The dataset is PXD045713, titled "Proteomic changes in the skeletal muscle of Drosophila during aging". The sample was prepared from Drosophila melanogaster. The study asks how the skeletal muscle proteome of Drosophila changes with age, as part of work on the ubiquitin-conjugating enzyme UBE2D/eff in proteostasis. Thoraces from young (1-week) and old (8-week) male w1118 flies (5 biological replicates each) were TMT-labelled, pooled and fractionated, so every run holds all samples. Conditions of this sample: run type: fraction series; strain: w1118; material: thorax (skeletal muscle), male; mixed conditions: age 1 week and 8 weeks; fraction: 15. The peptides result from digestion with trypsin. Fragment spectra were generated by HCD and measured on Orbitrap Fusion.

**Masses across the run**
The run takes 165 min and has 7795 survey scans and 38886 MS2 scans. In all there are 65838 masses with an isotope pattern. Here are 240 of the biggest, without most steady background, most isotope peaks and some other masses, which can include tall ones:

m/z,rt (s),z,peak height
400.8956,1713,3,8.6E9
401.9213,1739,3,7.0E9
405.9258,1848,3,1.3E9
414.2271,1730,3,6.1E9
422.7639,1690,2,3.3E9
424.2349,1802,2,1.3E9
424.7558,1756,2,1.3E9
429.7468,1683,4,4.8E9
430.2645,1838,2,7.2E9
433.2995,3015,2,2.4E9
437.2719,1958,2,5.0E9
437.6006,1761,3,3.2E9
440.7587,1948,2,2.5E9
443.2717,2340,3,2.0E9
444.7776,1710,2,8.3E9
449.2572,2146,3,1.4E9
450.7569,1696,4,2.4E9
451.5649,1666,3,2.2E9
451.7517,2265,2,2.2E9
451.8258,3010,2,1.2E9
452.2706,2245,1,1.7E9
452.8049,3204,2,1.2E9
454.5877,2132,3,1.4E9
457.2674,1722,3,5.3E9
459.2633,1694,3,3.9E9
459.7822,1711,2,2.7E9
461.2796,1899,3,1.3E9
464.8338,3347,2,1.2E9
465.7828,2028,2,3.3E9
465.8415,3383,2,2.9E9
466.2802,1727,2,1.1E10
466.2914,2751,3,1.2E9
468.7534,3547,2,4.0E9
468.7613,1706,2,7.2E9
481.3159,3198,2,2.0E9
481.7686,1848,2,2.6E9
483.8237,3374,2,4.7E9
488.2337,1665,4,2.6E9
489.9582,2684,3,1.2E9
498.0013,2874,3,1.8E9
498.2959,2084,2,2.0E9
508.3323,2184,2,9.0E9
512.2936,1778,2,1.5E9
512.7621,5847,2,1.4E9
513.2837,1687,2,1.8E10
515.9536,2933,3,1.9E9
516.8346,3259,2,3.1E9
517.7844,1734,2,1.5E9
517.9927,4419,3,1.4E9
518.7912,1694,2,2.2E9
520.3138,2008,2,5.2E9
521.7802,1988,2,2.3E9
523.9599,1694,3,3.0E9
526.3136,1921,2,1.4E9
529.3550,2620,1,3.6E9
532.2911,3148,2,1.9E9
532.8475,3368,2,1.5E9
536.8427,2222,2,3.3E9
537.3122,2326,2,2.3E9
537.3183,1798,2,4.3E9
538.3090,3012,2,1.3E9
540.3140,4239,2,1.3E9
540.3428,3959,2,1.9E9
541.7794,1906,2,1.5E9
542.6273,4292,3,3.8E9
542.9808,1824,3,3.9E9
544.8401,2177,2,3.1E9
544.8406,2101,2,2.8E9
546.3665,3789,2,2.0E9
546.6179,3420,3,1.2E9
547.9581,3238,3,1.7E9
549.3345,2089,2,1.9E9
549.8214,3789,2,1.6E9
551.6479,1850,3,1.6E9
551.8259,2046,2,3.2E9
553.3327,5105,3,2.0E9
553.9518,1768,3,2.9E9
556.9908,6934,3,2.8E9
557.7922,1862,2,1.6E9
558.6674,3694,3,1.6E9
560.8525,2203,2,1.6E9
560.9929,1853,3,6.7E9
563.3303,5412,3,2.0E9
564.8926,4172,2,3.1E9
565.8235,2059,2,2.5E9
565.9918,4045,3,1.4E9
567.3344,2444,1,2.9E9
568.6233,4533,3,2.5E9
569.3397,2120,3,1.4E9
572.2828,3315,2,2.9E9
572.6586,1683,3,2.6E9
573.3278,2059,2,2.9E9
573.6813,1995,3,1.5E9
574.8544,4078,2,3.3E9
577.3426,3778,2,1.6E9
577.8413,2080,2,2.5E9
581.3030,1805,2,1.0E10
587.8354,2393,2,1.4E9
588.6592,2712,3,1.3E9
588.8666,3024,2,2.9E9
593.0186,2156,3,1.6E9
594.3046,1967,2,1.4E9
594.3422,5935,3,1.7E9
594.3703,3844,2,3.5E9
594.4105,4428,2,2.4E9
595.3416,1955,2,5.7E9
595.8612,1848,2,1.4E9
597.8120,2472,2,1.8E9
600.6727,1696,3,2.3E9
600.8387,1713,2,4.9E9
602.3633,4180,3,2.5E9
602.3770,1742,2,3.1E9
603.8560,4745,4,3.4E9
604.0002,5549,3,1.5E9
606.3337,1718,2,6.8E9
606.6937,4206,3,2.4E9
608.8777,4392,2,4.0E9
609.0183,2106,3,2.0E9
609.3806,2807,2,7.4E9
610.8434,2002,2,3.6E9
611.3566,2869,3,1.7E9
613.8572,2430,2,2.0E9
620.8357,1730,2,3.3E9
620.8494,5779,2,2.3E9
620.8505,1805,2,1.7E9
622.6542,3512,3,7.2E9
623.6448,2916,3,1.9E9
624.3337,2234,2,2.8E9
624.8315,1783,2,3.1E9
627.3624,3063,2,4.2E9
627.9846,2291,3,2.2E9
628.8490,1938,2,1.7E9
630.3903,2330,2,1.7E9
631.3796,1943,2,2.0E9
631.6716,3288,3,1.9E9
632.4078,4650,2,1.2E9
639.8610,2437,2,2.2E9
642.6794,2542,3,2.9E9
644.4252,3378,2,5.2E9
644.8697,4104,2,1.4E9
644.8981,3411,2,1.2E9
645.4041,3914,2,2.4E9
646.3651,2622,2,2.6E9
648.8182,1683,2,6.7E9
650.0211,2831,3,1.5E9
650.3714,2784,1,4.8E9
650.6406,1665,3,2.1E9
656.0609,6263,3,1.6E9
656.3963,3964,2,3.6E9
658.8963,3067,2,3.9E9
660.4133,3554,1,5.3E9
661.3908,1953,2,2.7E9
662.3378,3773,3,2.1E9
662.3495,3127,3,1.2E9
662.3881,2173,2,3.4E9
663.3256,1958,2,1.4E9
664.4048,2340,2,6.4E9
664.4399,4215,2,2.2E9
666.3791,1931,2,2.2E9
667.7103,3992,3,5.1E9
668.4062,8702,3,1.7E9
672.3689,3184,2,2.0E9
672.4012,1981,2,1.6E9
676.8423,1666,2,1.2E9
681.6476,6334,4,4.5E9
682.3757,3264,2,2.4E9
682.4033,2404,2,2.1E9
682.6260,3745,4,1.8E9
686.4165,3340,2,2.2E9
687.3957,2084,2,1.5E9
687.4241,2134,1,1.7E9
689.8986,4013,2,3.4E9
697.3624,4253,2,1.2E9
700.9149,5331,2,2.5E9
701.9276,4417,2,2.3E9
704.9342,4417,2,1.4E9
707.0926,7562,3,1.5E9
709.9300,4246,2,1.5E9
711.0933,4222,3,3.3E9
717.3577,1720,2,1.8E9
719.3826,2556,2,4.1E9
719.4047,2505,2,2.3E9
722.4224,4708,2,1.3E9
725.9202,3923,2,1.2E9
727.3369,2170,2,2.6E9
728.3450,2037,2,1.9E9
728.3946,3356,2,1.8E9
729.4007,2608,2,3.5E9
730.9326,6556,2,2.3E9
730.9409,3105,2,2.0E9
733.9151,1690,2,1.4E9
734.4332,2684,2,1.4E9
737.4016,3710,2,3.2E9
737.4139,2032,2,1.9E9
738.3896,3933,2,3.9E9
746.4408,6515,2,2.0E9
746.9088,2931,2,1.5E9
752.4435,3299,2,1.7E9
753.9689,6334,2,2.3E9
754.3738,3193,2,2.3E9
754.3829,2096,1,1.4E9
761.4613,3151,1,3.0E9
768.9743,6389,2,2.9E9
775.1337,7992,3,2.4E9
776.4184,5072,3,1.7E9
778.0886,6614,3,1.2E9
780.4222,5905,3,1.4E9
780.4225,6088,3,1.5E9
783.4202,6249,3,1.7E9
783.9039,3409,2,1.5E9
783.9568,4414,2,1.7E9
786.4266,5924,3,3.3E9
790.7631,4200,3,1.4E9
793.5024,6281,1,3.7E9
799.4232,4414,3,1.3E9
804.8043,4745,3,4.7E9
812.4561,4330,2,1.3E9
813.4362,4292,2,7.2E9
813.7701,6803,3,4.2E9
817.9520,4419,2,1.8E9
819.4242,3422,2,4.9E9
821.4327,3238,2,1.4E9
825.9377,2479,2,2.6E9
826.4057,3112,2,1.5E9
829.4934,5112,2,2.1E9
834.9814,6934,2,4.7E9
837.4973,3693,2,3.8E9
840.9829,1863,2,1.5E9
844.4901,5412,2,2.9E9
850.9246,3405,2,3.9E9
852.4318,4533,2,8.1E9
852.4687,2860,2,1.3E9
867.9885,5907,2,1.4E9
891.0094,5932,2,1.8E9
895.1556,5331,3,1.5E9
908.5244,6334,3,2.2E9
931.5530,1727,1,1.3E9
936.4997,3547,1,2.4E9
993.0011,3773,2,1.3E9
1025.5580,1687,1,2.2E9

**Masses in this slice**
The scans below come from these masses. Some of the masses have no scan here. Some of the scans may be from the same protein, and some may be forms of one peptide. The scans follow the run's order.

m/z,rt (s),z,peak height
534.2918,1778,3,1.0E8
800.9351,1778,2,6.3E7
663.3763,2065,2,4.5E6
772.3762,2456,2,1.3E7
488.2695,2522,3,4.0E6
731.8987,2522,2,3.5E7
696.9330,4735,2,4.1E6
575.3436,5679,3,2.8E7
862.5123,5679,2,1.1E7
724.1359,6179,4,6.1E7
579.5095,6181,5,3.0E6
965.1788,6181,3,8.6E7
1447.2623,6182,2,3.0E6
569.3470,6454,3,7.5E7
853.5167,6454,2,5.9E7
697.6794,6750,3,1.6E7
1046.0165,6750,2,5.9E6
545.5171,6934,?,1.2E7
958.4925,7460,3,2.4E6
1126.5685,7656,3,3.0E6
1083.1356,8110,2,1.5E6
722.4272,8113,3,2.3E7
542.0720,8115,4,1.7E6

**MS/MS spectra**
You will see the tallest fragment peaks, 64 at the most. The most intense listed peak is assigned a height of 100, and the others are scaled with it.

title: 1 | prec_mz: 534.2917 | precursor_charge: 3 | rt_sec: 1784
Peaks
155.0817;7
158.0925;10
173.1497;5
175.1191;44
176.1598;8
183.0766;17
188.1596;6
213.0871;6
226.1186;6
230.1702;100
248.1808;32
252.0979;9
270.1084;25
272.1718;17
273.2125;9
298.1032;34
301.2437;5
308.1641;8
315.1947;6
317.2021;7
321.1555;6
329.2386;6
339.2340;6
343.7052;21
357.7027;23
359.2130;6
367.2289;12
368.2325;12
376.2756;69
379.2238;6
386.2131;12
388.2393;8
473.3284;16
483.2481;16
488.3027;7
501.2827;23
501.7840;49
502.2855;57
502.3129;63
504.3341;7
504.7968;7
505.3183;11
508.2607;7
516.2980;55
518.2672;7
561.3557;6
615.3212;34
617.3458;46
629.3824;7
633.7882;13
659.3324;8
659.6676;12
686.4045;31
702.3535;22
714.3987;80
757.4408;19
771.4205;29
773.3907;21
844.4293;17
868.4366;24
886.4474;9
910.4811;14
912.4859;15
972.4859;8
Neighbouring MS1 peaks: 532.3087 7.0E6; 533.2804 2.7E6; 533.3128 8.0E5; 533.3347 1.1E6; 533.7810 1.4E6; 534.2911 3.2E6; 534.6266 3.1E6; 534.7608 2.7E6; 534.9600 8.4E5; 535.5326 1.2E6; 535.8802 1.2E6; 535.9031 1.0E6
Best candidate: [TMT6plex]-ASQIGAAASPQSQR 98%
Source protein: pyridoxal 5'-phosphate synthase (sgll, Q9VHZ5)
Fragment annotation: y1-NH3 158.0925, y1 175.1191, whole tag 230.1702, a1 273.2125, y5^2+ 308.1641, b2 388.2393, a3 488.3027, b3 516.2980, y4 518.2672, y5 615.3212, b4 629.3824, b5 686.4045, y6 702.3535, b6 757.4408, y7 773.3907, y8 844.4293, y10 972.4859

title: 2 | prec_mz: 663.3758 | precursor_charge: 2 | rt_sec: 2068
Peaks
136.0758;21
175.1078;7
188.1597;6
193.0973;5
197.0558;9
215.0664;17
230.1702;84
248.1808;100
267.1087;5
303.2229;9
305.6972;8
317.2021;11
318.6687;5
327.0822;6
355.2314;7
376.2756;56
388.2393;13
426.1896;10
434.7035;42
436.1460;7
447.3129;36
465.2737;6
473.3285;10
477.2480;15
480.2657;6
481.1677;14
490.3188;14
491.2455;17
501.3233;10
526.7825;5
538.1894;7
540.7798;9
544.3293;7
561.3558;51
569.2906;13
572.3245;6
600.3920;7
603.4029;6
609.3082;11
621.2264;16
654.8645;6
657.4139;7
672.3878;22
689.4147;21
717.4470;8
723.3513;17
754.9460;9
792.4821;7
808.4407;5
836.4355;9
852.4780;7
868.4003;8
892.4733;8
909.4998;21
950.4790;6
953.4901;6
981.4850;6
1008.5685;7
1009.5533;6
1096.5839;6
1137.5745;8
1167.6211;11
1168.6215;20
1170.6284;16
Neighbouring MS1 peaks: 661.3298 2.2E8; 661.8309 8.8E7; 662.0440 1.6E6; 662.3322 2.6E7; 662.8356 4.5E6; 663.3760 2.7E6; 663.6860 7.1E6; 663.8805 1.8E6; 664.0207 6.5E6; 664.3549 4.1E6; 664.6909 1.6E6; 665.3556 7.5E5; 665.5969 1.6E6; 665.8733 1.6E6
Best candidate: [TMT6plex]-SYENINK[TMT6plex] 99%
Source protein: calcium/calmodulin-dependent protein kinase (Dmel\CG17698, A4V2C3)
Fragment annotation: Y immonium 136.0758, whole tag 230.1702, b1 317.2021, y1 376.2756, b2 480.2657, y2 490.3188, y3 603.4029, b3 609.3082, p-NH3^2+ 654.8645, y4 717.4470, b4 723.3513, a5 808.4407, b5 836.4355, b6 950.4790, y6 1009.5533

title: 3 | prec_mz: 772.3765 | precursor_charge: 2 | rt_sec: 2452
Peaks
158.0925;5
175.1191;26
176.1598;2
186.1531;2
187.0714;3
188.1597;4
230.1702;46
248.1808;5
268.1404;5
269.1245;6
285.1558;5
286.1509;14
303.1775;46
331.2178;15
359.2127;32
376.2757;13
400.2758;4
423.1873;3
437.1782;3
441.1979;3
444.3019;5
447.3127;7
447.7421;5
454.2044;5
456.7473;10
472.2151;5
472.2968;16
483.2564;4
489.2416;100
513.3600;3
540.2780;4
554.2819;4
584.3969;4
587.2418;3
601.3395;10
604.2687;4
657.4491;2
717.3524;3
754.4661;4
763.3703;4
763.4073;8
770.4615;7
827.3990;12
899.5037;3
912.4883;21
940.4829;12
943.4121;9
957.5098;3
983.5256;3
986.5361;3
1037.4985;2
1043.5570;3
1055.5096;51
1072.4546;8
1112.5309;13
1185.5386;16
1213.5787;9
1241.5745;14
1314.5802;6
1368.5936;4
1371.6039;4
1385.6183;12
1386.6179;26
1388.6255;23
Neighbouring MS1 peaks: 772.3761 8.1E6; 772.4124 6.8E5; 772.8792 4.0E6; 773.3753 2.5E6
Best candidate: unassigned

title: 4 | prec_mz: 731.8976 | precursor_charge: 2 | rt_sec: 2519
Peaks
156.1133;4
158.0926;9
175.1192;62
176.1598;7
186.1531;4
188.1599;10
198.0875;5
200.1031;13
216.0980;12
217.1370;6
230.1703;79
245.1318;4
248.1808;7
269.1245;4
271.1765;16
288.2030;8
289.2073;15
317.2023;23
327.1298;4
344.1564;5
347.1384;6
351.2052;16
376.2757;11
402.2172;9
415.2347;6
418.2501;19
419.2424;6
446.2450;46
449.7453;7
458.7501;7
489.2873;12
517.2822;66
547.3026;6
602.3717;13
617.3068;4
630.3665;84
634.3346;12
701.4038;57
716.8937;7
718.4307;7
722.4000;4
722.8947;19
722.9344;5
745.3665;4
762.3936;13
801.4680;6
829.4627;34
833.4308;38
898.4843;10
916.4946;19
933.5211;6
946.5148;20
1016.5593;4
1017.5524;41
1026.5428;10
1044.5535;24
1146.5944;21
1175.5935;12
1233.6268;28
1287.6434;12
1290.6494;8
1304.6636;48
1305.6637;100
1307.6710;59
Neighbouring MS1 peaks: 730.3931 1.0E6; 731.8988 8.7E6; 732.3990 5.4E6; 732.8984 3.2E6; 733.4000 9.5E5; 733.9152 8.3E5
Best candidate: [TMT6plex]-SEAIAQSQMLR 99%
Source protein: UBX domain-containing protein 6 (amls, Q7K0S5)
Fragment annotation: y1-NH3 158.0926, y1 175.1192, internal-QS-H2O 198.0875, internal-AQ 200.1031, internal-QS 216.0980, internal-ML-CO 217.1370, whole tag 230.1703, internal-ML 245.1318, y2-NH3 271.1765, y2 288.2030, a1 289.2073, b1 317.2023, internal-QSQ 344.1564, internal-SQM 347.1384, y3-NH3 402.2172, a2 418.2501, y3 419.2424, b2 446.2450, a3 489.2873, b3 517.2822, y4 547.3026, a4 602.3717, y5-NH3 617.3068, b4 630.3665, y5 634.3346, b5 701.4038, p-H2O^2+ 722.8947, y6-NH3 745.3665, y6 762.3936, a6 801.4680, b6 829.4627, y7 833.4308, b7-H2O 898.4843, b7 916.4946, y8 946.5148, a8 1016.5593, y9 1017.5524, b8-H2O 1026.5428, b8 1044.5535, y10 1146.5944, b9 1175.5935

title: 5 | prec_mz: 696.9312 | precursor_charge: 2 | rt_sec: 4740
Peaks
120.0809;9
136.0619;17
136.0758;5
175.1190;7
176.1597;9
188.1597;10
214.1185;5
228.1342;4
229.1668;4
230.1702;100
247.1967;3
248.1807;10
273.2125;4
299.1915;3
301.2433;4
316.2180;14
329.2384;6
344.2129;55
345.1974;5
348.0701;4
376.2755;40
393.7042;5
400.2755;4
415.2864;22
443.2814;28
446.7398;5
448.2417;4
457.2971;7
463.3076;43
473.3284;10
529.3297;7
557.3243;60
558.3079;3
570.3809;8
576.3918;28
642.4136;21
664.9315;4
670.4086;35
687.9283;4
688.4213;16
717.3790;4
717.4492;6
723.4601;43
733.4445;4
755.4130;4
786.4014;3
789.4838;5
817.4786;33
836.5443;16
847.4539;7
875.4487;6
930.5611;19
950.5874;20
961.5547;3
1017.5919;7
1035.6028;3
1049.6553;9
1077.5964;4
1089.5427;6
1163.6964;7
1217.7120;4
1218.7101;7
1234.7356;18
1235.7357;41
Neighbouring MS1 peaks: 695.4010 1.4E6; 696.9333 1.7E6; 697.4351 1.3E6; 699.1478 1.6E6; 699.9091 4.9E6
Best candidate: [TMT6plex]-NVNIFLSK[TMT6plex] 90%
Source protein: Orcokinin, isoform B (Orcokinin, A0A0B4LHE6)
Fragment annotation: F immonium 120.0809, internal-VN 214.1185, internal-NI 228.1342, whole tag 230.1702, a1 316.2180, b1 344.2129, y1 376.2755, a2 415.2864, b2 443.2814, y2 463.3076, a3 529.3297, b3 557.3243, y3 576.3918, a4 642.4136, b4 670.4086, p-H2O^2+ 687.9283, p-NH3^2+ 688.4213, y4 723.4601, a5 789.4838, b5 817.4786, y5 836.5443, b6 930.5611, y6 950.5874, b7 1017.5919, y7 1049.6553

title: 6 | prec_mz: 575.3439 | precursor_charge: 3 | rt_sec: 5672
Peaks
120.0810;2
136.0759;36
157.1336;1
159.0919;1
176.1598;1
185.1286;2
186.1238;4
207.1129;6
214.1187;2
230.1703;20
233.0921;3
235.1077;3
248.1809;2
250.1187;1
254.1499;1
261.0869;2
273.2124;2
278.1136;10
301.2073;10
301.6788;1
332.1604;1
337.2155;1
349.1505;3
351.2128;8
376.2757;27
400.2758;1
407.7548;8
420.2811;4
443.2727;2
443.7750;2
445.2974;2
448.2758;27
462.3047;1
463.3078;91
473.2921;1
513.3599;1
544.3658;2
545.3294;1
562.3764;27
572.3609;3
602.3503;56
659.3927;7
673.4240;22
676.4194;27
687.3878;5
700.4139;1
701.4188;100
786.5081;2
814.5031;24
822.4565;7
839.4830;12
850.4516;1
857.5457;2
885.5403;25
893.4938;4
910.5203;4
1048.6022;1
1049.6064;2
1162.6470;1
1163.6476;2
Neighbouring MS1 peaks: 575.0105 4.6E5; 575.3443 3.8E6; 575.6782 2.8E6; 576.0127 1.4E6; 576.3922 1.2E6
Best candidate: [TMT6plex]-AFPGVLAYNVSK[TMT6plex] 99%
Source protein: LD44221p (CG11005, Q8SX57)
Fragment annotation: F immonium 120.0810, Y immonium 136.0759, internal-LA-CO 157.1336, internal-LA 185.1286, internal-NV-CO 186.1238, internal-AY-CO 207.1129, internal-NV 214.1187, whole tag 230.1703, internal-AY 235.1077, internal-YN-CO 250.1187, internal-PGV 254.1499, a1 273.2124, internal-YN 278.1136, b1 301.2073, internal-AYN 349.1505, y1 376.2757, a2 420.2811, y2-H2O 445.2974, b2 448.2758, y2 463.3078, y3-H2O 544.3658, b3 545.3294, y3 562.3764, b4 602.3503, y4-NH3 659.3927, a5 673.4240, y4 676.4194, b5 701.4188, a6 786.5081, b6 814.5031, y5-NH3 822.4565, y5 839.4830, a7 857.5457, b7 885.5403, y6-NH3 893.4938, y6 910.5203, b8 1048.6022, b9 1162.6470

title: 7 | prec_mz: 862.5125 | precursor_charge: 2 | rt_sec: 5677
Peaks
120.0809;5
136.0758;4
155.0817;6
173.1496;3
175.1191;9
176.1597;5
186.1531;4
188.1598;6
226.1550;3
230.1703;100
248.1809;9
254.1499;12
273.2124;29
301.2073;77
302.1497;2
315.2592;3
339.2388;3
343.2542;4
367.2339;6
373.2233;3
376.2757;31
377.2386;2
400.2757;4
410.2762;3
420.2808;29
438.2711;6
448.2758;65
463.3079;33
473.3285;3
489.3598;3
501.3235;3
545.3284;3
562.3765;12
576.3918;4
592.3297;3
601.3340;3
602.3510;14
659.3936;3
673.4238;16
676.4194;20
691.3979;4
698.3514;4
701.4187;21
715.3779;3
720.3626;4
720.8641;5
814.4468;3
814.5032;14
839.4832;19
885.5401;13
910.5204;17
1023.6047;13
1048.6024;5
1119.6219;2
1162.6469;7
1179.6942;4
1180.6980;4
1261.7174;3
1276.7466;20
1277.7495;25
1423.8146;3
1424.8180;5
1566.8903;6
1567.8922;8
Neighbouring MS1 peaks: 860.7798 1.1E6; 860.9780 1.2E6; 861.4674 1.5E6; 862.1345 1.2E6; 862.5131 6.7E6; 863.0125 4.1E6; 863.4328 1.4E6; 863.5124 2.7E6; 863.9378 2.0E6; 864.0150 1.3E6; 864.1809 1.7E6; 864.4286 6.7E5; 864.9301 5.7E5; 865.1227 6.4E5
The same neutral mass as scan 6, in a different charge state and at about the same time. The peaks in common include scan 6's b8, b9, y1, y2, y3, y4, y5 and y6.
Best candidate: [TMT6plex]-AFPGVLAYNVSK[TMT6plex] 99%
Source protein: LD44221p (CG11005, Q8SX57)
Fragment annotation: F immonium 120.0809, Y immonium 136.0758, internal-PG 155.0817, whole tag 230.1703, internal-PGV 254.1499, a1 273.2124, b1 301.2073, internal-FPG 302.1497, internal-PGVL 367.2339, y1 376.2757, a2 420.2808, internal-PGVLA 438.2711, b2 448.2758, y2 463.3079, b3 545.3284, y3 562.3765, internal-PGVLAY 601.3340, b4 602.3510, y4-NH3 659.3936, a5 673.4238, y4 676.4194, b5 701.4187, b6 814.5032, y5 839.4832, b7 885.5401, y6 910.5204, y7 1023.6047, b8 1048.6024, b9 1162.6469, y9 1179.6942, y9 isotope 1180.6980, b10 1261.7174, y10 1276.7466, y10 isotope 1277.7495, y11 1423.8146, y11 isotope 1424.8180

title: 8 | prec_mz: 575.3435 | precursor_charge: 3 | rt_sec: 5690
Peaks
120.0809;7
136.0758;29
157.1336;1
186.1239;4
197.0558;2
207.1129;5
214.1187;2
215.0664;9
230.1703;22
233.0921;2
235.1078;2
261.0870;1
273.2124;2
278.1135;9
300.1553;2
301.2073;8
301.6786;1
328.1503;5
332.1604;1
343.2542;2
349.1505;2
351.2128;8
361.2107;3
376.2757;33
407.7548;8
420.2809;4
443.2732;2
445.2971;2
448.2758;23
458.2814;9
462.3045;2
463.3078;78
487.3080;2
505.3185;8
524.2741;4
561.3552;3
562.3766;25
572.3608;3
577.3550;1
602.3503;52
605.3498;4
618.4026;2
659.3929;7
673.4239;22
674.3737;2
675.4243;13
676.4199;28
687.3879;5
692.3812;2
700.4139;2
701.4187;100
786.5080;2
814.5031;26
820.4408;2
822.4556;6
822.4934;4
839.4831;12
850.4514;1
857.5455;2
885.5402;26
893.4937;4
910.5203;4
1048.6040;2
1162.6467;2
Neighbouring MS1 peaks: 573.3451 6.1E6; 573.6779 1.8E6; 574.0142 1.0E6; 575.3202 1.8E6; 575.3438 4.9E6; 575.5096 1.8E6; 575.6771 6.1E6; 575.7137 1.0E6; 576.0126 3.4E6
The same precursor as scan 6 and at about the same time. Shared peaks include that scan's b8, b9, y1, y2, y3, y4, y5 and y6.
Best candidate: [TMT6plex]-AFPGVLAYNVSK[TMT6plex] 99%
Source protein: LD44221p (CG11005, Q8SX57)
Fragment annotation: F immonium 120.0809, Y immonium 136.0758, internal-NV-CO 186.1239, internal-AY-CO 207.1129, internal-NV 214.1187, whole tag 230.1703, internal-AY 235.1078, a1 273.2124, internal-YN 278.1135, b1 301.2073, internal-AYN 349.1505, y1 376.2757, a2 420.2809, y2-H2O 445.2971, b2 448.2758, y2 463.3078, y3 562.3766, b4 602.3503, y4-NH3 659.3929, a5 673.4239, y4 676.4199, b5 701.4187, a6 786.5080, b6 814.5031, y5-NH3 822.4556, y5 839.4831, a7 857.5455, b7 885.5402, y6-NH3 893.4937, y6 910.5203, b8 1048.6040, b9 1162.6467

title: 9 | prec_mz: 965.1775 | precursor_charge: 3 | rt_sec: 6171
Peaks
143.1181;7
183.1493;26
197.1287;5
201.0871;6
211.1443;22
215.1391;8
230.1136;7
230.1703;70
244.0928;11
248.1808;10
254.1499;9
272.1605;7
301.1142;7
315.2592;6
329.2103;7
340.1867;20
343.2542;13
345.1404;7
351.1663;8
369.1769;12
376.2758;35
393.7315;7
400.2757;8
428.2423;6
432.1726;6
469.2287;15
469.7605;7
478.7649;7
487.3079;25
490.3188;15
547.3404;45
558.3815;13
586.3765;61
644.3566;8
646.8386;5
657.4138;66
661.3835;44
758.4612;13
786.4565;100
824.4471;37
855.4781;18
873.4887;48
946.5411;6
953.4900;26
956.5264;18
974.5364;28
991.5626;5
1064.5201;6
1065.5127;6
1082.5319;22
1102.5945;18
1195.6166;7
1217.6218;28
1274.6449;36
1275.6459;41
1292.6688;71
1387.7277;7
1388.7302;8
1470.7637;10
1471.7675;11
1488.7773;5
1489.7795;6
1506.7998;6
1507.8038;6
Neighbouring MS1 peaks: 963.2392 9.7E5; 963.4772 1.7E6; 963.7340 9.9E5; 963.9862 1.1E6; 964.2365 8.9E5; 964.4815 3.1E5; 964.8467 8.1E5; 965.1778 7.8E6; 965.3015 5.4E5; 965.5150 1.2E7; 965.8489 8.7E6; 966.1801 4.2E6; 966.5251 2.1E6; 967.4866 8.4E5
Best candidate: [TMT6plex]-LGSVAESTQDGITLPLEEYNGNK[TMT6plex] 99%
Source protein: Dipeptidyl peptidase 3 (DppIII, Q9VHR8)
Fragment annotation: internal-LP-CO 183.1493, internal-IT-H2O 197.1287, internal-AE 201.0871, internal-LP 211.1443, internal-IT 215.1391, internal-TQ 230.1136, whole tag 230.1703, internal-QD 244.0928, internal-GIT-H2O 254.1499, internal-GIT 272.1605, internal-QDG 301.1142, a1 315.2592, internal-PLE 340.1867, b1 343.2542, internal-TQD 345.1404, y1 376.2758, b2 400.2757, internal-STQD 432.1726, internal-PLEE 469.2287, b3 487.3079, y2 490.3188, y3 547.3404, a4 558.3815, b4 586.3765, y4-NH3 644.3566, y9^2+ 646.8386, b5 657.4138, y4 661.3835, a6 758.4612, b6 786.4565, y5 824.4471, b7-H2O 855.4781, b7 873.4887, a8 946.5411, y6 953.4900, b8-H2O 956.5264, b8 974.5364, y7-H2O 1064.5201, y7-NH3 1065.5127, y7 1082.5319, b9 1102.5945, y8 1195.6166, b10 1217.6218, b11 1274.6449, y9-NH3 1275.6459, y9 1292.6688, b12 1387.7277, y10-NH3 1388.7302, b13-H2O 1470.7637, b13-H2O isotope 1471.7675, b13 1488.7773, y11-NH3 1489.7795, y11 1506.7998, y11 isotope 1507.8038

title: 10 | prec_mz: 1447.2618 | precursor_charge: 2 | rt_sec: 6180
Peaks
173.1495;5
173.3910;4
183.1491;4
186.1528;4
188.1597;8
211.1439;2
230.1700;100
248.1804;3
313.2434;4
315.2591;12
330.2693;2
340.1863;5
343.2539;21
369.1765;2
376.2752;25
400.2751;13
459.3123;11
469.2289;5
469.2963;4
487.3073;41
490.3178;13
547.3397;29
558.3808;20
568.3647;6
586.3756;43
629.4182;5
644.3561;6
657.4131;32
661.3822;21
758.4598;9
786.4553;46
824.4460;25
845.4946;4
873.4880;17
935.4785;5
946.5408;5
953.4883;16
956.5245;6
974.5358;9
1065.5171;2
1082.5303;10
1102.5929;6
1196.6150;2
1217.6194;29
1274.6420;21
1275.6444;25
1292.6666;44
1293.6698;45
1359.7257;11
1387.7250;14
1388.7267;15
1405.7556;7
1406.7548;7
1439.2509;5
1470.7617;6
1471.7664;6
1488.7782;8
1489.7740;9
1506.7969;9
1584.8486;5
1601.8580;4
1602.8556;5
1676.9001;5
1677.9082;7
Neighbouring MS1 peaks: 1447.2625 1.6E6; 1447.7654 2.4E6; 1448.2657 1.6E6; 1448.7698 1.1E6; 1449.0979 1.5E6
Same neutral mass as scan 9, at another charge and at about the same time. The peaks in common include that scan's y2, y3, y4, y5, y6, y7, y9 and y11.
Best candidate: [TMT6plex]-LGSVAESTQDGITLPLEEYNGNK[TMT6plex] 99%
Source protein: Dipeptidyl peptidase 3 (DppIII, Q9VHR8)
Fragment annotation: internal-LP-CO 183.1491, internal-LP 211.1439, whole tag 230.1700, a1 315.2591, internal-PLE 340.1863, b1 343.2539, y1 376.2752, b2 400.2751, a3 459.3123, internal-PLEE 469.2289, b3-H2O 469.2963, b3 487.3073, y2 490.3178, y3 547.3397, a4 558.3808, b4-H2O 568.3647, b4 586.3756, a5 629.4182, y4-NH3 644.3561, b5 657.4131, y4 661.3822, a6 758.4598, b6 786.4553, y5 824.4460, a7 845.4946, b7 873.4880, y6-H2O 935.4785, a8 946.5408, y6 953.4883, b8-H2O 956.5245, b8 974.5358, y7 1082.5303, b9 1102.5929, b10 1217.6194, b11 1274.6420, y9-NH3 1275.6444, y9 1292.6666, y9 isotope 1293.6698, a12 1359.7257, b12 1387.7250, y10-NH3 1388.7267, y10 1405.7556, y10 isotope 1406.7548, b13-H2O 1470.7617, b13-H2O isotope 1471.7664, b13 1488.7782, y11-NH3 1489.7740, y11 1506.7969, b14 1601.8580, y12-NH3 1602.8556, y13 1676.9001, y13 isotope 1677.9082

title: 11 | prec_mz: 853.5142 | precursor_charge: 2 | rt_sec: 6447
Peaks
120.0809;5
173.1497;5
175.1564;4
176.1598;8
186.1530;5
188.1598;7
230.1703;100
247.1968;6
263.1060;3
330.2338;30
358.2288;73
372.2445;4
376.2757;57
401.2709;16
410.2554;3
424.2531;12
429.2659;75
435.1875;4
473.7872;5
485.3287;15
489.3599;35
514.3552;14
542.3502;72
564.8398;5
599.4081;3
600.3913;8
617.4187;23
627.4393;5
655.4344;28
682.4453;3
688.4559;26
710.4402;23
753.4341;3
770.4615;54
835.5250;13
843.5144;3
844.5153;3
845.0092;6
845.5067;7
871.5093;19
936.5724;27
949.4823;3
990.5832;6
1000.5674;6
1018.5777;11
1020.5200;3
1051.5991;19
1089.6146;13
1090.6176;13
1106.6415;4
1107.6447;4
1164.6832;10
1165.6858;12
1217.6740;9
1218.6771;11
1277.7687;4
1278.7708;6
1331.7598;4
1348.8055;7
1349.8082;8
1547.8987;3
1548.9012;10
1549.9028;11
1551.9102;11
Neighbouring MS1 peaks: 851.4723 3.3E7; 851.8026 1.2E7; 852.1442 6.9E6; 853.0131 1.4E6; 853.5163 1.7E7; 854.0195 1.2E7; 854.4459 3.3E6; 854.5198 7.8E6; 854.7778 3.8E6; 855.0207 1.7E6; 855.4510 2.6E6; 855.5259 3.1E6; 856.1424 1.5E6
Best candidate: [TMT6plex]-QALIDTFAQLK[TMT6plex] 99%
Source protein: GM04645p (Ugt302C1, Q9VGT3)
Fragment annotation: F immonium 120.0809, whole tag 230.1703, a1 330.2338, b1 358.2288, y1 376.2757, a2 401.2709, b2 429.2659, internal-DTFA 435.1875, y2 489.3599, a3 514.3552, b3 542.3502, y3-H2O 599.4081, y3-NH3 600.3913, y3 617.4187, a4 627.4393, b4 655.4344, y4 688.4559, b5-NH3 753.4341, b5 770.4615, y5 835.5250, a6 843.5144, p-H2O^2+ 844.5153, p-NH3^2+ 845.0092, p-NH3^2+ isotope 845.5067, b6 871.5093, y6 936.5724, a7 990.5832, b7-H2O 1000.5674, b7 1018.5777, y7 1051.5991, b8 1089.6146, b8 isotope 1090.6176, y8 1164.6832, y8 isotope 1165.6858, b9 1217.6740, b9 isotope 1218.6771, y9 1277.7687, y9 isotope 1278.7708, y10 1348.8055, y10 isotope 1349.8082

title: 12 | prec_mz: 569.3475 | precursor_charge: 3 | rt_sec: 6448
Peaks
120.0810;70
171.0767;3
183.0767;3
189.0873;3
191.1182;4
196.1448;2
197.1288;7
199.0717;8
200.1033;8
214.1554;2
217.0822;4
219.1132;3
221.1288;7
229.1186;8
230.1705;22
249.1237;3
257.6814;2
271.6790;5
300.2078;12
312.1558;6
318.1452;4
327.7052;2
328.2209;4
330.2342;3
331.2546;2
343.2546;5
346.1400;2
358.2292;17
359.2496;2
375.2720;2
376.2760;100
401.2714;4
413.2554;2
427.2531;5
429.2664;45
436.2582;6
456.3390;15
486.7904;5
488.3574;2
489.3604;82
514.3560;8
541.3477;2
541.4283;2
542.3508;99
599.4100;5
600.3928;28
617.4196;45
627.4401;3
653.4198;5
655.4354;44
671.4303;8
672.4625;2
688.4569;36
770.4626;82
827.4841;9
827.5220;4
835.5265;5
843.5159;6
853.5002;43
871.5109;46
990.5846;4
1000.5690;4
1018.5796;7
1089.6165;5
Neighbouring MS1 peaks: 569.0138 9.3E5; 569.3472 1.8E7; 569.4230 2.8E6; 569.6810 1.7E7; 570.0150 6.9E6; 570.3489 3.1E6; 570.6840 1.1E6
The same neutral mass as scan 11, at another charge and at about the same time. Shared peaks include scan 11's b6, b7, b8, y1, y2, y3, y4 and y5.
Best candidate: [TMT6plex]-QALIDTFAQLK[TMT6plex] 99%
Source protein: GM04645p (Ugt302C1, Q9VGT3)
Fragment annotation: F immonium 120.0810, internal-DT-CO 189.0873, internal-FA-CO 191.1182, internal-DT-H2O 199.0717, internal-AQ 200.1033, internal-DT 217.0822, internal-FA 219.1132, internal-TF-CO 221.1288, internal-ID 229.1186, whole tag 230.1705, internal-TF 249.1237, a1 330.2342, b1 358.2292, y1-NH3 359.2496, y1 376.2760, a2 401.2714, b2 429.2664, y2 489.3604, a3 514.3560, b3 542.3508, y3-H2O 599.4100, y3-NH3 600.3928, y3 617.4196, a4 627.4401, b4 655.4354, y4-NH3 671.4303, y4 688.4569, b5 770.4626, y5 835.5265, a6 843.5159, b6-H2O 853.5002, b6 871.5109, a7 990.5846, b7-H2O 1000.5690, b7 1018.5796, b8 1089.6165

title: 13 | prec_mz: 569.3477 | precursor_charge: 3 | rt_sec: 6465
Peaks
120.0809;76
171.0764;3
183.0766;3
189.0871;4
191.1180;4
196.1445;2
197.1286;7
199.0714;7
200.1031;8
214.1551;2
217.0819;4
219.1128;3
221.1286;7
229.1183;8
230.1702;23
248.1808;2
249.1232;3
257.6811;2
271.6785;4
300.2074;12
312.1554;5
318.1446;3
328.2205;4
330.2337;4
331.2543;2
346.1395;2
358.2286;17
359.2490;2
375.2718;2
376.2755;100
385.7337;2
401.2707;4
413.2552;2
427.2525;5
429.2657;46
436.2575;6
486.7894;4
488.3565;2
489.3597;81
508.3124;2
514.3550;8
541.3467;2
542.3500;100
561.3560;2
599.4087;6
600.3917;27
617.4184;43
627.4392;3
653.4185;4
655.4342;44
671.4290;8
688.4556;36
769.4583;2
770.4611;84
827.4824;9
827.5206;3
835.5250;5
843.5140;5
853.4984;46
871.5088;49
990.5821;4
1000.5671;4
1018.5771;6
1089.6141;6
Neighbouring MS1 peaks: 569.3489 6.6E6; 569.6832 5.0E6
Same precursor as scan 12 and at about the same time. Recurring here: that scan's b6, b7, b8, y1, y2, y3, y4 and y5.
Best candidate: [TMT6plex]-QALIDTFAQLK[TMT6plex] 99%
Source protein: GM04645p (Ugt302C1, Q9VGT3)
Fragment annotation: F immonium 120.0809, internal-DT-CO 189.0871, internal-FA-CO 191.1180, internal-DT-H2O 199.0714, internal-AQ 200.1031, internal-DT 217.0819, internal-FA 219.1128, internal-TF-CO 221.1286, internal-ID 229.1183, whole tag 230.1702, internal-TF 249.1232, a1 330.2337, b1 358.2286, y1-NH3 359.2490, y1 376.2755, a2 401.2707, b2 429.2657, y2 489.3597, a3 514.3550, b3 542.3500, y3-H2O 599.4087, y3-NH3 600.3917, y3 617.4184, a4 627.4392, b4 655.4342, y4-NH3 671.4290, y4 688.4556, b5 770.4611, y5 835.5250, a6 843.5140, b6-H2O 853.4984, b6 871.5088, a7 990.5821, b7-H2O 1000.5671, b7 1018.5771, b8 1089.6141

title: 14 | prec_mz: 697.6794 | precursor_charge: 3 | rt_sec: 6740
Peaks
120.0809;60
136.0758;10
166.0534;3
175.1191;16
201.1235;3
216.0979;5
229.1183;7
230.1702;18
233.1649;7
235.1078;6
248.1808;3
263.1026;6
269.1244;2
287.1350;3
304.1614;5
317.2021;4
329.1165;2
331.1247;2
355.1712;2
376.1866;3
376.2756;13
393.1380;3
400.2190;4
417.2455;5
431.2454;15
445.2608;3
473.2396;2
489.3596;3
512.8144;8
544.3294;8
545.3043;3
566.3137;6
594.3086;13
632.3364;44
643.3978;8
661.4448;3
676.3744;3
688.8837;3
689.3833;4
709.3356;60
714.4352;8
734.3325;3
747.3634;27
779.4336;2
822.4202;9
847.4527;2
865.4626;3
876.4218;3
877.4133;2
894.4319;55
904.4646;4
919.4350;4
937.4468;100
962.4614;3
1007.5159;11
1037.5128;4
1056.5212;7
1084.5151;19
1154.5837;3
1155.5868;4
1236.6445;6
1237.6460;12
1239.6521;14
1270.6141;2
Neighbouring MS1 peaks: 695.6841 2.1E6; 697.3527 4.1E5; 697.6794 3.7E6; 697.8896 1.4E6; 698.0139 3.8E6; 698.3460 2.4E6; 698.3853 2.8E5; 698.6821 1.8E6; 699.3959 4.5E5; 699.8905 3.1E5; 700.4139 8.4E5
Best candidate: [TMT6plex]-SNYDLDFIFDSQLER 99%
Source protein: Trimethyllysine dioxygenase, mitochondrial (CG4335, Q4V6C2)
Fragment annotation: F immonium 120.0809, Y immonium 136.0758, y1 175.1191, internal-DL-CO 201.1235, internal-SQ 216.0979, internal-DL 229.1183, whole tag 230.1702, internal-DF-CO 235.1078, internal-DF 263.1026, y2-NH3 287.1350, y2 304.1614, b1 317.2021, internal-DSQ 331.1247, internal-LDF 376.1866, internal-NYD 393.1380, y3-NH3 400.2190, y3 417.2455, b2 431.2454, y4 545.3043, a3 566.3137, b3 594.3086, y5 632.3364, b4 709.3356, y6 747.3634, b5 822.4202, y7-H2O 876.4218, y7-NH3 877.4133, y7 894.4319, b6-H2O 919.4350, b6 937.4468, y8 1007.5159, a7 1056.5212, b7 1084.5151, y9 1154.5837, y9 isotope 1155.5868

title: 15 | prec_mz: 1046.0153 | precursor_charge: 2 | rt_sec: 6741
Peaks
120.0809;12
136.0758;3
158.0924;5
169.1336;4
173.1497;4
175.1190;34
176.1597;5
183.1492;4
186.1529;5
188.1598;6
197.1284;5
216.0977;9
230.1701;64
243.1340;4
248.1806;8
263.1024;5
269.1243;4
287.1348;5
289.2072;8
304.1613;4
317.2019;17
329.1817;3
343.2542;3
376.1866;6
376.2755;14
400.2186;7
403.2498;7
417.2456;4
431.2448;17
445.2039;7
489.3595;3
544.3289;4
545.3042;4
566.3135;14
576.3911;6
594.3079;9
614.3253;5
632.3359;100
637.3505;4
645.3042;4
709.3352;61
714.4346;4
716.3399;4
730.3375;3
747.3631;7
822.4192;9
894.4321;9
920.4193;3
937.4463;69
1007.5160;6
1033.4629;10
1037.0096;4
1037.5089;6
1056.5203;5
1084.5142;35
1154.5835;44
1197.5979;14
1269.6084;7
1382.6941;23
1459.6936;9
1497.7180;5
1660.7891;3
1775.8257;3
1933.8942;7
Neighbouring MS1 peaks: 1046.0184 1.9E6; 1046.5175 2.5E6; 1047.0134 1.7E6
Same neutral mass as scan 14, in a different charge state and at about the same time. Shared peaks include scan 14's y2, y3, y4, y5, y6, y7, y8 and y9.
Best candidate: [TMT6plex]-SNYDLDFIFDSQLER 99%
Source protein: Trimethyllysine dioxygenase, mitochondrial (CG4335, Q4V6C2)
Fragment annotation: F immonium 120.0809, Y immonium 136.0758, y1-NH3 158.0924, y1 175.1190, internal-SQ 216.0977, whole tag 230.1701, internal-LE 243.1340, internal-DF 263.1024, y2-NH3 287.1348, a1 289.2072, y2 304.1613, b1 317.2019, internal-SQL 329.1817, internal-LDF 376.1866, y3-NH3 400.2186, a2 403.2498, y3 417.2456, b2 431.2448, y4 545.3042, a3 566.3135, b3 594.3079, y5-H2O 614.3253, y5 632.3359, b4 709.3352, y6-NH3 730.3375, y6 747.3631, b5 822.4192, y7 894.4321, b6-NH3 920.4193, b6 937.4463, y8 1007.5160, p-H2O^2+ 1037.0096, p-NH3^2+ 1037.5089, a7 1056.5203, b7 1084.5142, y9 1154.5835, b8 1197.5979, y10 1269.6084, y11 1382.6941, b10 1459.6936, y12 1497.7180, y13 1660.7891

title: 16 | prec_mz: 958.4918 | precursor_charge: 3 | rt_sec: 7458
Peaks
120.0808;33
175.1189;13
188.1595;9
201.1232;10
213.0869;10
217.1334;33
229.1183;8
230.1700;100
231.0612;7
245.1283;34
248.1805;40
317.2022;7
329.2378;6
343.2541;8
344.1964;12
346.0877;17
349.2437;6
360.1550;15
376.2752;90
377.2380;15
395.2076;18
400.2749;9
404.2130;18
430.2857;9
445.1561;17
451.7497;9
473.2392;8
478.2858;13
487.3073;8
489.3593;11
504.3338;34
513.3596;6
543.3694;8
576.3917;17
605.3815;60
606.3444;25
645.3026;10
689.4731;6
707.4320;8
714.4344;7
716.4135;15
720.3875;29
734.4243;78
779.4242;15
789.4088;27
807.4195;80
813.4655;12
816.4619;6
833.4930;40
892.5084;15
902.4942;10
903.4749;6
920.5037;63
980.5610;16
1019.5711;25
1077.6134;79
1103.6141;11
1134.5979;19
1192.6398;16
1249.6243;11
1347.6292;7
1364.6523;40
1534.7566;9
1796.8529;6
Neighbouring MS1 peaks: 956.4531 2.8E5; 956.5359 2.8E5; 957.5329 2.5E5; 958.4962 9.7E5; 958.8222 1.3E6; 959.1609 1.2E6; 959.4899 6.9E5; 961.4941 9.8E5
Best candidate: [TMT6plex]-FTQNSIVDDDLGFDPFVETQK[TMT6plex] 99%
Source protein: CCR4-NOT transcription complex subunit 4 (Cnot4, M9PB92)
Fragment annotation: F immonium 120.0808, internal-SI 201.1232, internal-DP 213.0869, internal-PF-CO 217.1334, internal-DL 229.1183, whole tag 230.1700, internal-DD 231.0612, internal-PF 245.1283, internal-PFV 344.1964, internal-DDD 346.0877, a1 349.2437, internal-FDP 360.1550, y1 376.2752, b1 377.2380, internal-VDDD 445.1561, internal-PFVE 473.2392, b2 478.2858, y2-NH3 487.3073, y2 504.3338, y3 605.3815, b3 606.3444, y4-H2O 716.4135, b4 720.3875, y4 734.4243, a5 779.4242, b5-H2O 789.4088, b5 807.4195, y5-NH3 816.4619, y5 833.4930, a6 892.5084, b6-H2O 902.4942, b6-NH3 903.4749, b6 920.5037, y6 980.5610, b7 1019.5711, y7 1077.6134, b8 1134.5979, y8 1192.6398, b9 1249.6243, b10-NH3 1347.6292, b10 1364.6523, b12 1534.7566, b14 1796.8529

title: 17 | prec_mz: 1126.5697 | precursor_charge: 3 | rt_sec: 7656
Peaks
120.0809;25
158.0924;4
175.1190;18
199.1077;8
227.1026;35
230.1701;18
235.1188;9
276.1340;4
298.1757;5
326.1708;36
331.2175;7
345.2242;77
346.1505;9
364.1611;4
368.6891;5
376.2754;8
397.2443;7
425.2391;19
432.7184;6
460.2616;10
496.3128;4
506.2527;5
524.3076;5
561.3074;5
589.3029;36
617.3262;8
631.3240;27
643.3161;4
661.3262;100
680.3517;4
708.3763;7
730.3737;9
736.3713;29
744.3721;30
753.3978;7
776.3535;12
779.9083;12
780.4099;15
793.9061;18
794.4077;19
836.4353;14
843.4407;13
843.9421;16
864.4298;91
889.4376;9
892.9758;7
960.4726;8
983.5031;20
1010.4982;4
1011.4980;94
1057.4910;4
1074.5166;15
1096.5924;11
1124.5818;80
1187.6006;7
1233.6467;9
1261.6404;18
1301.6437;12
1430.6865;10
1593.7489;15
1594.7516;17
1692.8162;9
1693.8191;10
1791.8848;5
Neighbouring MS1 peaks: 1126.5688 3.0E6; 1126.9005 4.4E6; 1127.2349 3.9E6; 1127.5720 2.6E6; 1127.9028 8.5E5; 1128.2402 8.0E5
Best candidate: [TMT6plex]-TEEFQFLHPEVVVYENLNALDGGSDGLR 99%
Source protein: peptide chain release factor N(5)-glutamine methyltransferase (HemK1, Q95R65)
Fragment annotation: F immonium 120.0809, y1-NH3 158.0924, y1 175.1190, internal-PE-CO 199.1077, internal-PE 227.1026, whole tag 230.1701, internal-HP 235.1188, internal-FQ 276.1340, internal-PEV 326.1708, b1 331.2175, y3 345.2242, internal-HPE-H2O 346.1505, internal-HPE 364.1611, internal-PEVV 425.2391, b2 460.2616, internal-PEVVV 524.3076, a3 561.3074, b3 589.3029, b8^2+ 631.3240, y7-H2O 643.3161, y7 661.3262, a4 708.3763, b4 736.3713, b10^2+ 744.3721, y8 776.3535, b11^2+ 793.9061, b11^2+ isotope 794.4077, a5 836.4353, b12^2+ 843.4407, b12^2+ isotope 843.9421, b5 864.4298, y9 889.4376, b13^2+ 892.9758, y10 960.4726, a6 983.5031, y19^2+ 1010.4982, b6 1011.4980, y11-NH3 1057.4910, y11 1074.5166, a7 1096.5924, b7 1124.5818, y12 1187.6006, a8 1233.6467, b8 1261.6404, y13 1301.6437, y14 1430.6865, y15 1593.7489, y15 isotope 1594.7516, y16 1692.8162, y16 isotope 1693.8191, y17 1791.8848

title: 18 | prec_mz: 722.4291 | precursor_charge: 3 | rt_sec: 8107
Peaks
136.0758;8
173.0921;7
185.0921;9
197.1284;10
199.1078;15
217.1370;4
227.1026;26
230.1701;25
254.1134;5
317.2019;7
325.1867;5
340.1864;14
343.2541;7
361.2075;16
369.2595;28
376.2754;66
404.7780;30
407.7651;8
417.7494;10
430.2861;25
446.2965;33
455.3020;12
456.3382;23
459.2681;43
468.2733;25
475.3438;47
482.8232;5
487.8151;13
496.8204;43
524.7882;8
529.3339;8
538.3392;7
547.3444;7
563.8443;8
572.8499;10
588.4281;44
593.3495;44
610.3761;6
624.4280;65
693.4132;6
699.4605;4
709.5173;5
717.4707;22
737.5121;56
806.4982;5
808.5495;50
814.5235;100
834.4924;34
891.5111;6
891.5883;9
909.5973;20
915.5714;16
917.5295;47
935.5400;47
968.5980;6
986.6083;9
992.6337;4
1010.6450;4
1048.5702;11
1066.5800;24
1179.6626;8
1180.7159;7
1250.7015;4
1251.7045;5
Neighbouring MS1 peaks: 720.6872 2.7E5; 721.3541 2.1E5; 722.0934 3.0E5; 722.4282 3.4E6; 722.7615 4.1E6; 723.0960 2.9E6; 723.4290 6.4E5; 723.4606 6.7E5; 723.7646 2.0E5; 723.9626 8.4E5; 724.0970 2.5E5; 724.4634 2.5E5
Best candidate: [TMT6plex]-SLYQLTMLATPELVK[TMT6plex] 99%
Source protein: LD44221p (CG11005, Q8SX57)
Fragment annotation: Y immonium 136.0758, internal-AT 173.0921, internal-TP 199.1078, internal-PE 227.1026, whole tag 230.1701, b1 317.2019, internal-PEL 340.1864, y1 376.2754, y5^2+ 407.7651, b2 430.2861, y2 475.3438, y3 588.4281, b3 593.3495, y4-H2O 699.4605, y4 717.4707, a5 806.4982, y5 814.5235, b5 834.4924, y6 915.5714, b6-H2O 917.5295, b6 935.5400, y7-H2O 968.5980, y7 986.6083, b7-H2O 1048.5702, b7 1066.5800, b8 1179.6626, b9 1250.7015, b9 isotope 1251.7045

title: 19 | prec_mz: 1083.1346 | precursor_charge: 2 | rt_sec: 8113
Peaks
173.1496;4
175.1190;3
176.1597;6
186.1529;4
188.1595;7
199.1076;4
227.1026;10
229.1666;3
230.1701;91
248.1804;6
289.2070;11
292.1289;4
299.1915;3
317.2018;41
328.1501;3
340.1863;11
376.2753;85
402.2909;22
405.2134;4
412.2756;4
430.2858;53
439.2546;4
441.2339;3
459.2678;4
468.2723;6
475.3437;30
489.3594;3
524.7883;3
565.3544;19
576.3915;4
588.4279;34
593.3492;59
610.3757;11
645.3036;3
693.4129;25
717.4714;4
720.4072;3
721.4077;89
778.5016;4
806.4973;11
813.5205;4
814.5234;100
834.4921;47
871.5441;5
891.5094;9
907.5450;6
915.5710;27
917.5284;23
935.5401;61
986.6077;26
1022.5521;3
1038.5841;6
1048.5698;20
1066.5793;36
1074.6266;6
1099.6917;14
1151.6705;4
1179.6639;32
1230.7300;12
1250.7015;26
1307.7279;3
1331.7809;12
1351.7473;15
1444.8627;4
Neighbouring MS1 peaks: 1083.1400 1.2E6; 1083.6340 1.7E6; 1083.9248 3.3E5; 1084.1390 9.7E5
Same neutral mass as scan 18, in a different charge state and at about the same time. Recurring here: that scan's b9, y1, y2, y3, y4, y5, y6 and y7.
Best candidate: [TMT6plex]-SLYQLTMLATPELVK[TMT6plex] 99%
Source protein: LD44221p (CG11005, Q8SX57)
Fragment annotation: internal-TP 199.1076, internal-PE 227.1026, whole tag 230.1701, a1 289.2070, internal-YQ 292.1289, b1 317.2018, internal-TPE 328.1501, internal-PEL 340.1863, y1 376.2753, a2 402.2909, internal-LYQ 405.2134, b2-H2O 412.2756, b2 430.2858, internal-PELV 439.2546, internal-TPEL 441.2339, y2 475.3437, a3 565.3544, y3 588.4279, b3 593.3492, a4 693.4129, y4 717.4714, b4 721.4077, a5 806.4973, y5 814.5234, b5 834.4921, a6 907.5450, y6 915.5710, b6-H2O 917.5284, b6 935.5401, y7 986.6077, a7 1038.5841, b7-H2O 1048.5698, b7 1066.5793, p-NH3^2+ 1074.6266, y8 1099.6917, a8 1151.6705, b8 1179.6639, y9 1230.7300, b9 1250.7015, y10 1331.7809, b10 1351.7473, y11 1444.8627

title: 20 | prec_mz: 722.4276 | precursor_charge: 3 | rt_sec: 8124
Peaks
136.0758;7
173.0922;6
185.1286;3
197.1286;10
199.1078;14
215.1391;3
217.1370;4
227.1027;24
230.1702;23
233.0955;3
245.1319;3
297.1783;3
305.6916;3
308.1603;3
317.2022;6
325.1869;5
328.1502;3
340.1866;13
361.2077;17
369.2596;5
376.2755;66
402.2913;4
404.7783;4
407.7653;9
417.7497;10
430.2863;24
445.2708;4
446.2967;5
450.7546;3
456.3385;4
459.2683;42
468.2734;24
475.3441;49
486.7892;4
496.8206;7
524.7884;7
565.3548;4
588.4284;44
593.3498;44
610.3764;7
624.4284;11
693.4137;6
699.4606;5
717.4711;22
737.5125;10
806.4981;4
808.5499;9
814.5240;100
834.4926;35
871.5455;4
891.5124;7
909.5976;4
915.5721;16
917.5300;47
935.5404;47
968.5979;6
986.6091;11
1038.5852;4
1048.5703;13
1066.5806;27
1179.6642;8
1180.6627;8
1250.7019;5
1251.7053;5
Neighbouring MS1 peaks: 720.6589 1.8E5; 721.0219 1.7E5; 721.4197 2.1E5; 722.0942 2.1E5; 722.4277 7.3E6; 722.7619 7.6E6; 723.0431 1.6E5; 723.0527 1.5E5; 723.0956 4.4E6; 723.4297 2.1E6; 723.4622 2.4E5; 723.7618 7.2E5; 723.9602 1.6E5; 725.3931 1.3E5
Same precursor as scan 18 and at about the same time. Recurring here: that scan's y1, y2, y3, y4, y5, y5^2+, y6 and y7.
Best candidate: [TMT6plex]-SLYQLTMLATPELVK[TMT6plex] 99%
Source protein: LD44221p (CG11005, Q8SX57)
Fragment annotation: Y immonium 136.0758, internal-AT 173.0922, internal-LA 185.1286, internal-LT-H2O 197.1286, internal-TP 199.1078, internal-LT 215.1391, internal-ML-CO 217.1370, internal-PE 227.1027, whole tag 230.1702, internal-TM 233.0955, internal-ML 245.1319, b1 317.2022, internal-TPE 328.1502, internal-PEL 340.1866, y1 376.2755, a2 402.2913, y5^2+ 407.7653, b2 430.2863, y2 475.3441, a3 565.3548, y3 588.4284, b3 593.3498, y4-H2O 699.4606, y4 717.4711, a5 806.4981, y5 814.5240, b5 834.4926, y6 915.5721, b6-H2O 917.5300, b6 935.5404, y7-H2O 968.5979, y7 986.6091, a7 1038.5852, b7-H2O 1048.5703, b7 1066.5806, b8 1179.6642, b8 isotope 1180.6627, b9 1250.7019, b9 isotope 1251.7053

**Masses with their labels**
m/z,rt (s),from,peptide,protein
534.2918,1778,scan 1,[TMT6plex]-ASQIGAAASPQSQR,sgll
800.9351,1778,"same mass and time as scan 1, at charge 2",[TMT6plex]-ASQIGAAASPQSQR,sgll
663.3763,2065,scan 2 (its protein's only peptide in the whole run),[TMT6plex]-SYENINK[TMT6plex],calcium/calmodulin-dependent protein kinase (A4V2C3) (rests on one peptide)
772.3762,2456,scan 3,not assigned,-
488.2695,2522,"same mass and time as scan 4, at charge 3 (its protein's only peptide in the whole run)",[TMT6plex]-SEAIAQSQMLR,amls (rests on one peptide)
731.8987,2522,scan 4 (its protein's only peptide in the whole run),[TMT6plex]-SEAIAQSQMLR,amls (rests on one peptide)
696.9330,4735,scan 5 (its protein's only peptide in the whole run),[TMT6plex]-NVNIFLSK[TMT6plex],Orcokinin (rests on one peptide)
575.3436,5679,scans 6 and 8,[TMT6plex]-AFPGVLAYNVSK[TMT6plex],LD44221p (Q8SX57)
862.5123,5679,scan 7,[TMT6plex]-AFPGVLAYNVSK[TMT6plex],LD44221p (Q8SX57)
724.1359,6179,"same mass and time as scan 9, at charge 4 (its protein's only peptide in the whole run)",[TMT6plex]-LGSVAESTQDGITLPLEEYNGNK[TMT6plex],DppIII (rests on one peptide)
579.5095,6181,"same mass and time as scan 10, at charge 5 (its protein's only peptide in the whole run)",[TMT6plex]-LGSVAESTQDGITLPLEEYNGNK[TMT6plex],DppIII (rests on one peptide)
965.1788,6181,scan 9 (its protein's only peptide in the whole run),[TMT6plex]-LGSVAESTQDGITLPLEEYNGNK[TMT6plex],DppIII (rests on one peptide)
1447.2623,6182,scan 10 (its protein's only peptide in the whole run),[TMT6plex]-LGSVAESTQDGITLPLEEYNGNK[TMT6plex],DppIII (rests on one peptide)
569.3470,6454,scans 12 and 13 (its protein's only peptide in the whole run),[TMT6plex]-QALIDTFAQLK[TMT6plex],Ugt302C1 (rests on one peptide)
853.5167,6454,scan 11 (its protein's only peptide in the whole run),[TMT6plex]-QALIDTFAQLK[TMT6plex],Ugt302C1 (rests on one peptide)
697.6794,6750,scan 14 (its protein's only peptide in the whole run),[TMT6plex]-SNYDLDFIFDSQLER,"Trimethyllysine dioxygenase, mitochondrial (Q4V6C2) (rests on one peptide)"
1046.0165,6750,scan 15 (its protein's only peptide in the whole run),[TMT6plex]-SNYDLDFIFDSQLER,"Trimethyllysine dioxygenase, mitochondrial (Q4V6C2) (rests on one peptide)"
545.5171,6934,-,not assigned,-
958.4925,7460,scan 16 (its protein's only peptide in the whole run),[TMT6plex]-FTQNSIVDDDLGFDPFVETQK[TMT6plex],Cnot4 (rests on one peptide)
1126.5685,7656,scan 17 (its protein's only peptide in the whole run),[TMT6plex]-TEEFQFLHPEVVVYENLNALDGGSDGLR,HemK1 (rests on one peptide)
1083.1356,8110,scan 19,[TMT6plex]-SLYQLTMLATPELVK[TMT6plex],LD44221p (Q8SX57)
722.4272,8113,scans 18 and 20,[TMT6plex]-SLYQLTMLATPELVK[TMT6plex],LD44221p (Q8SX57)
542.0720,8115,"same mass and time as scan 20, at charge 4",[TMT6plex]-SLYQLTMLATPELVK[TMT6plex],LD44221p (Q8SX57)

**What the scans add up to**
- Scans 6, 7, 8, 18, 19 and 20: 2 peptides of LD44221p (CG11005, Q8SX57). These scans cover residues 118-132 and 148-159 of its 257 residues.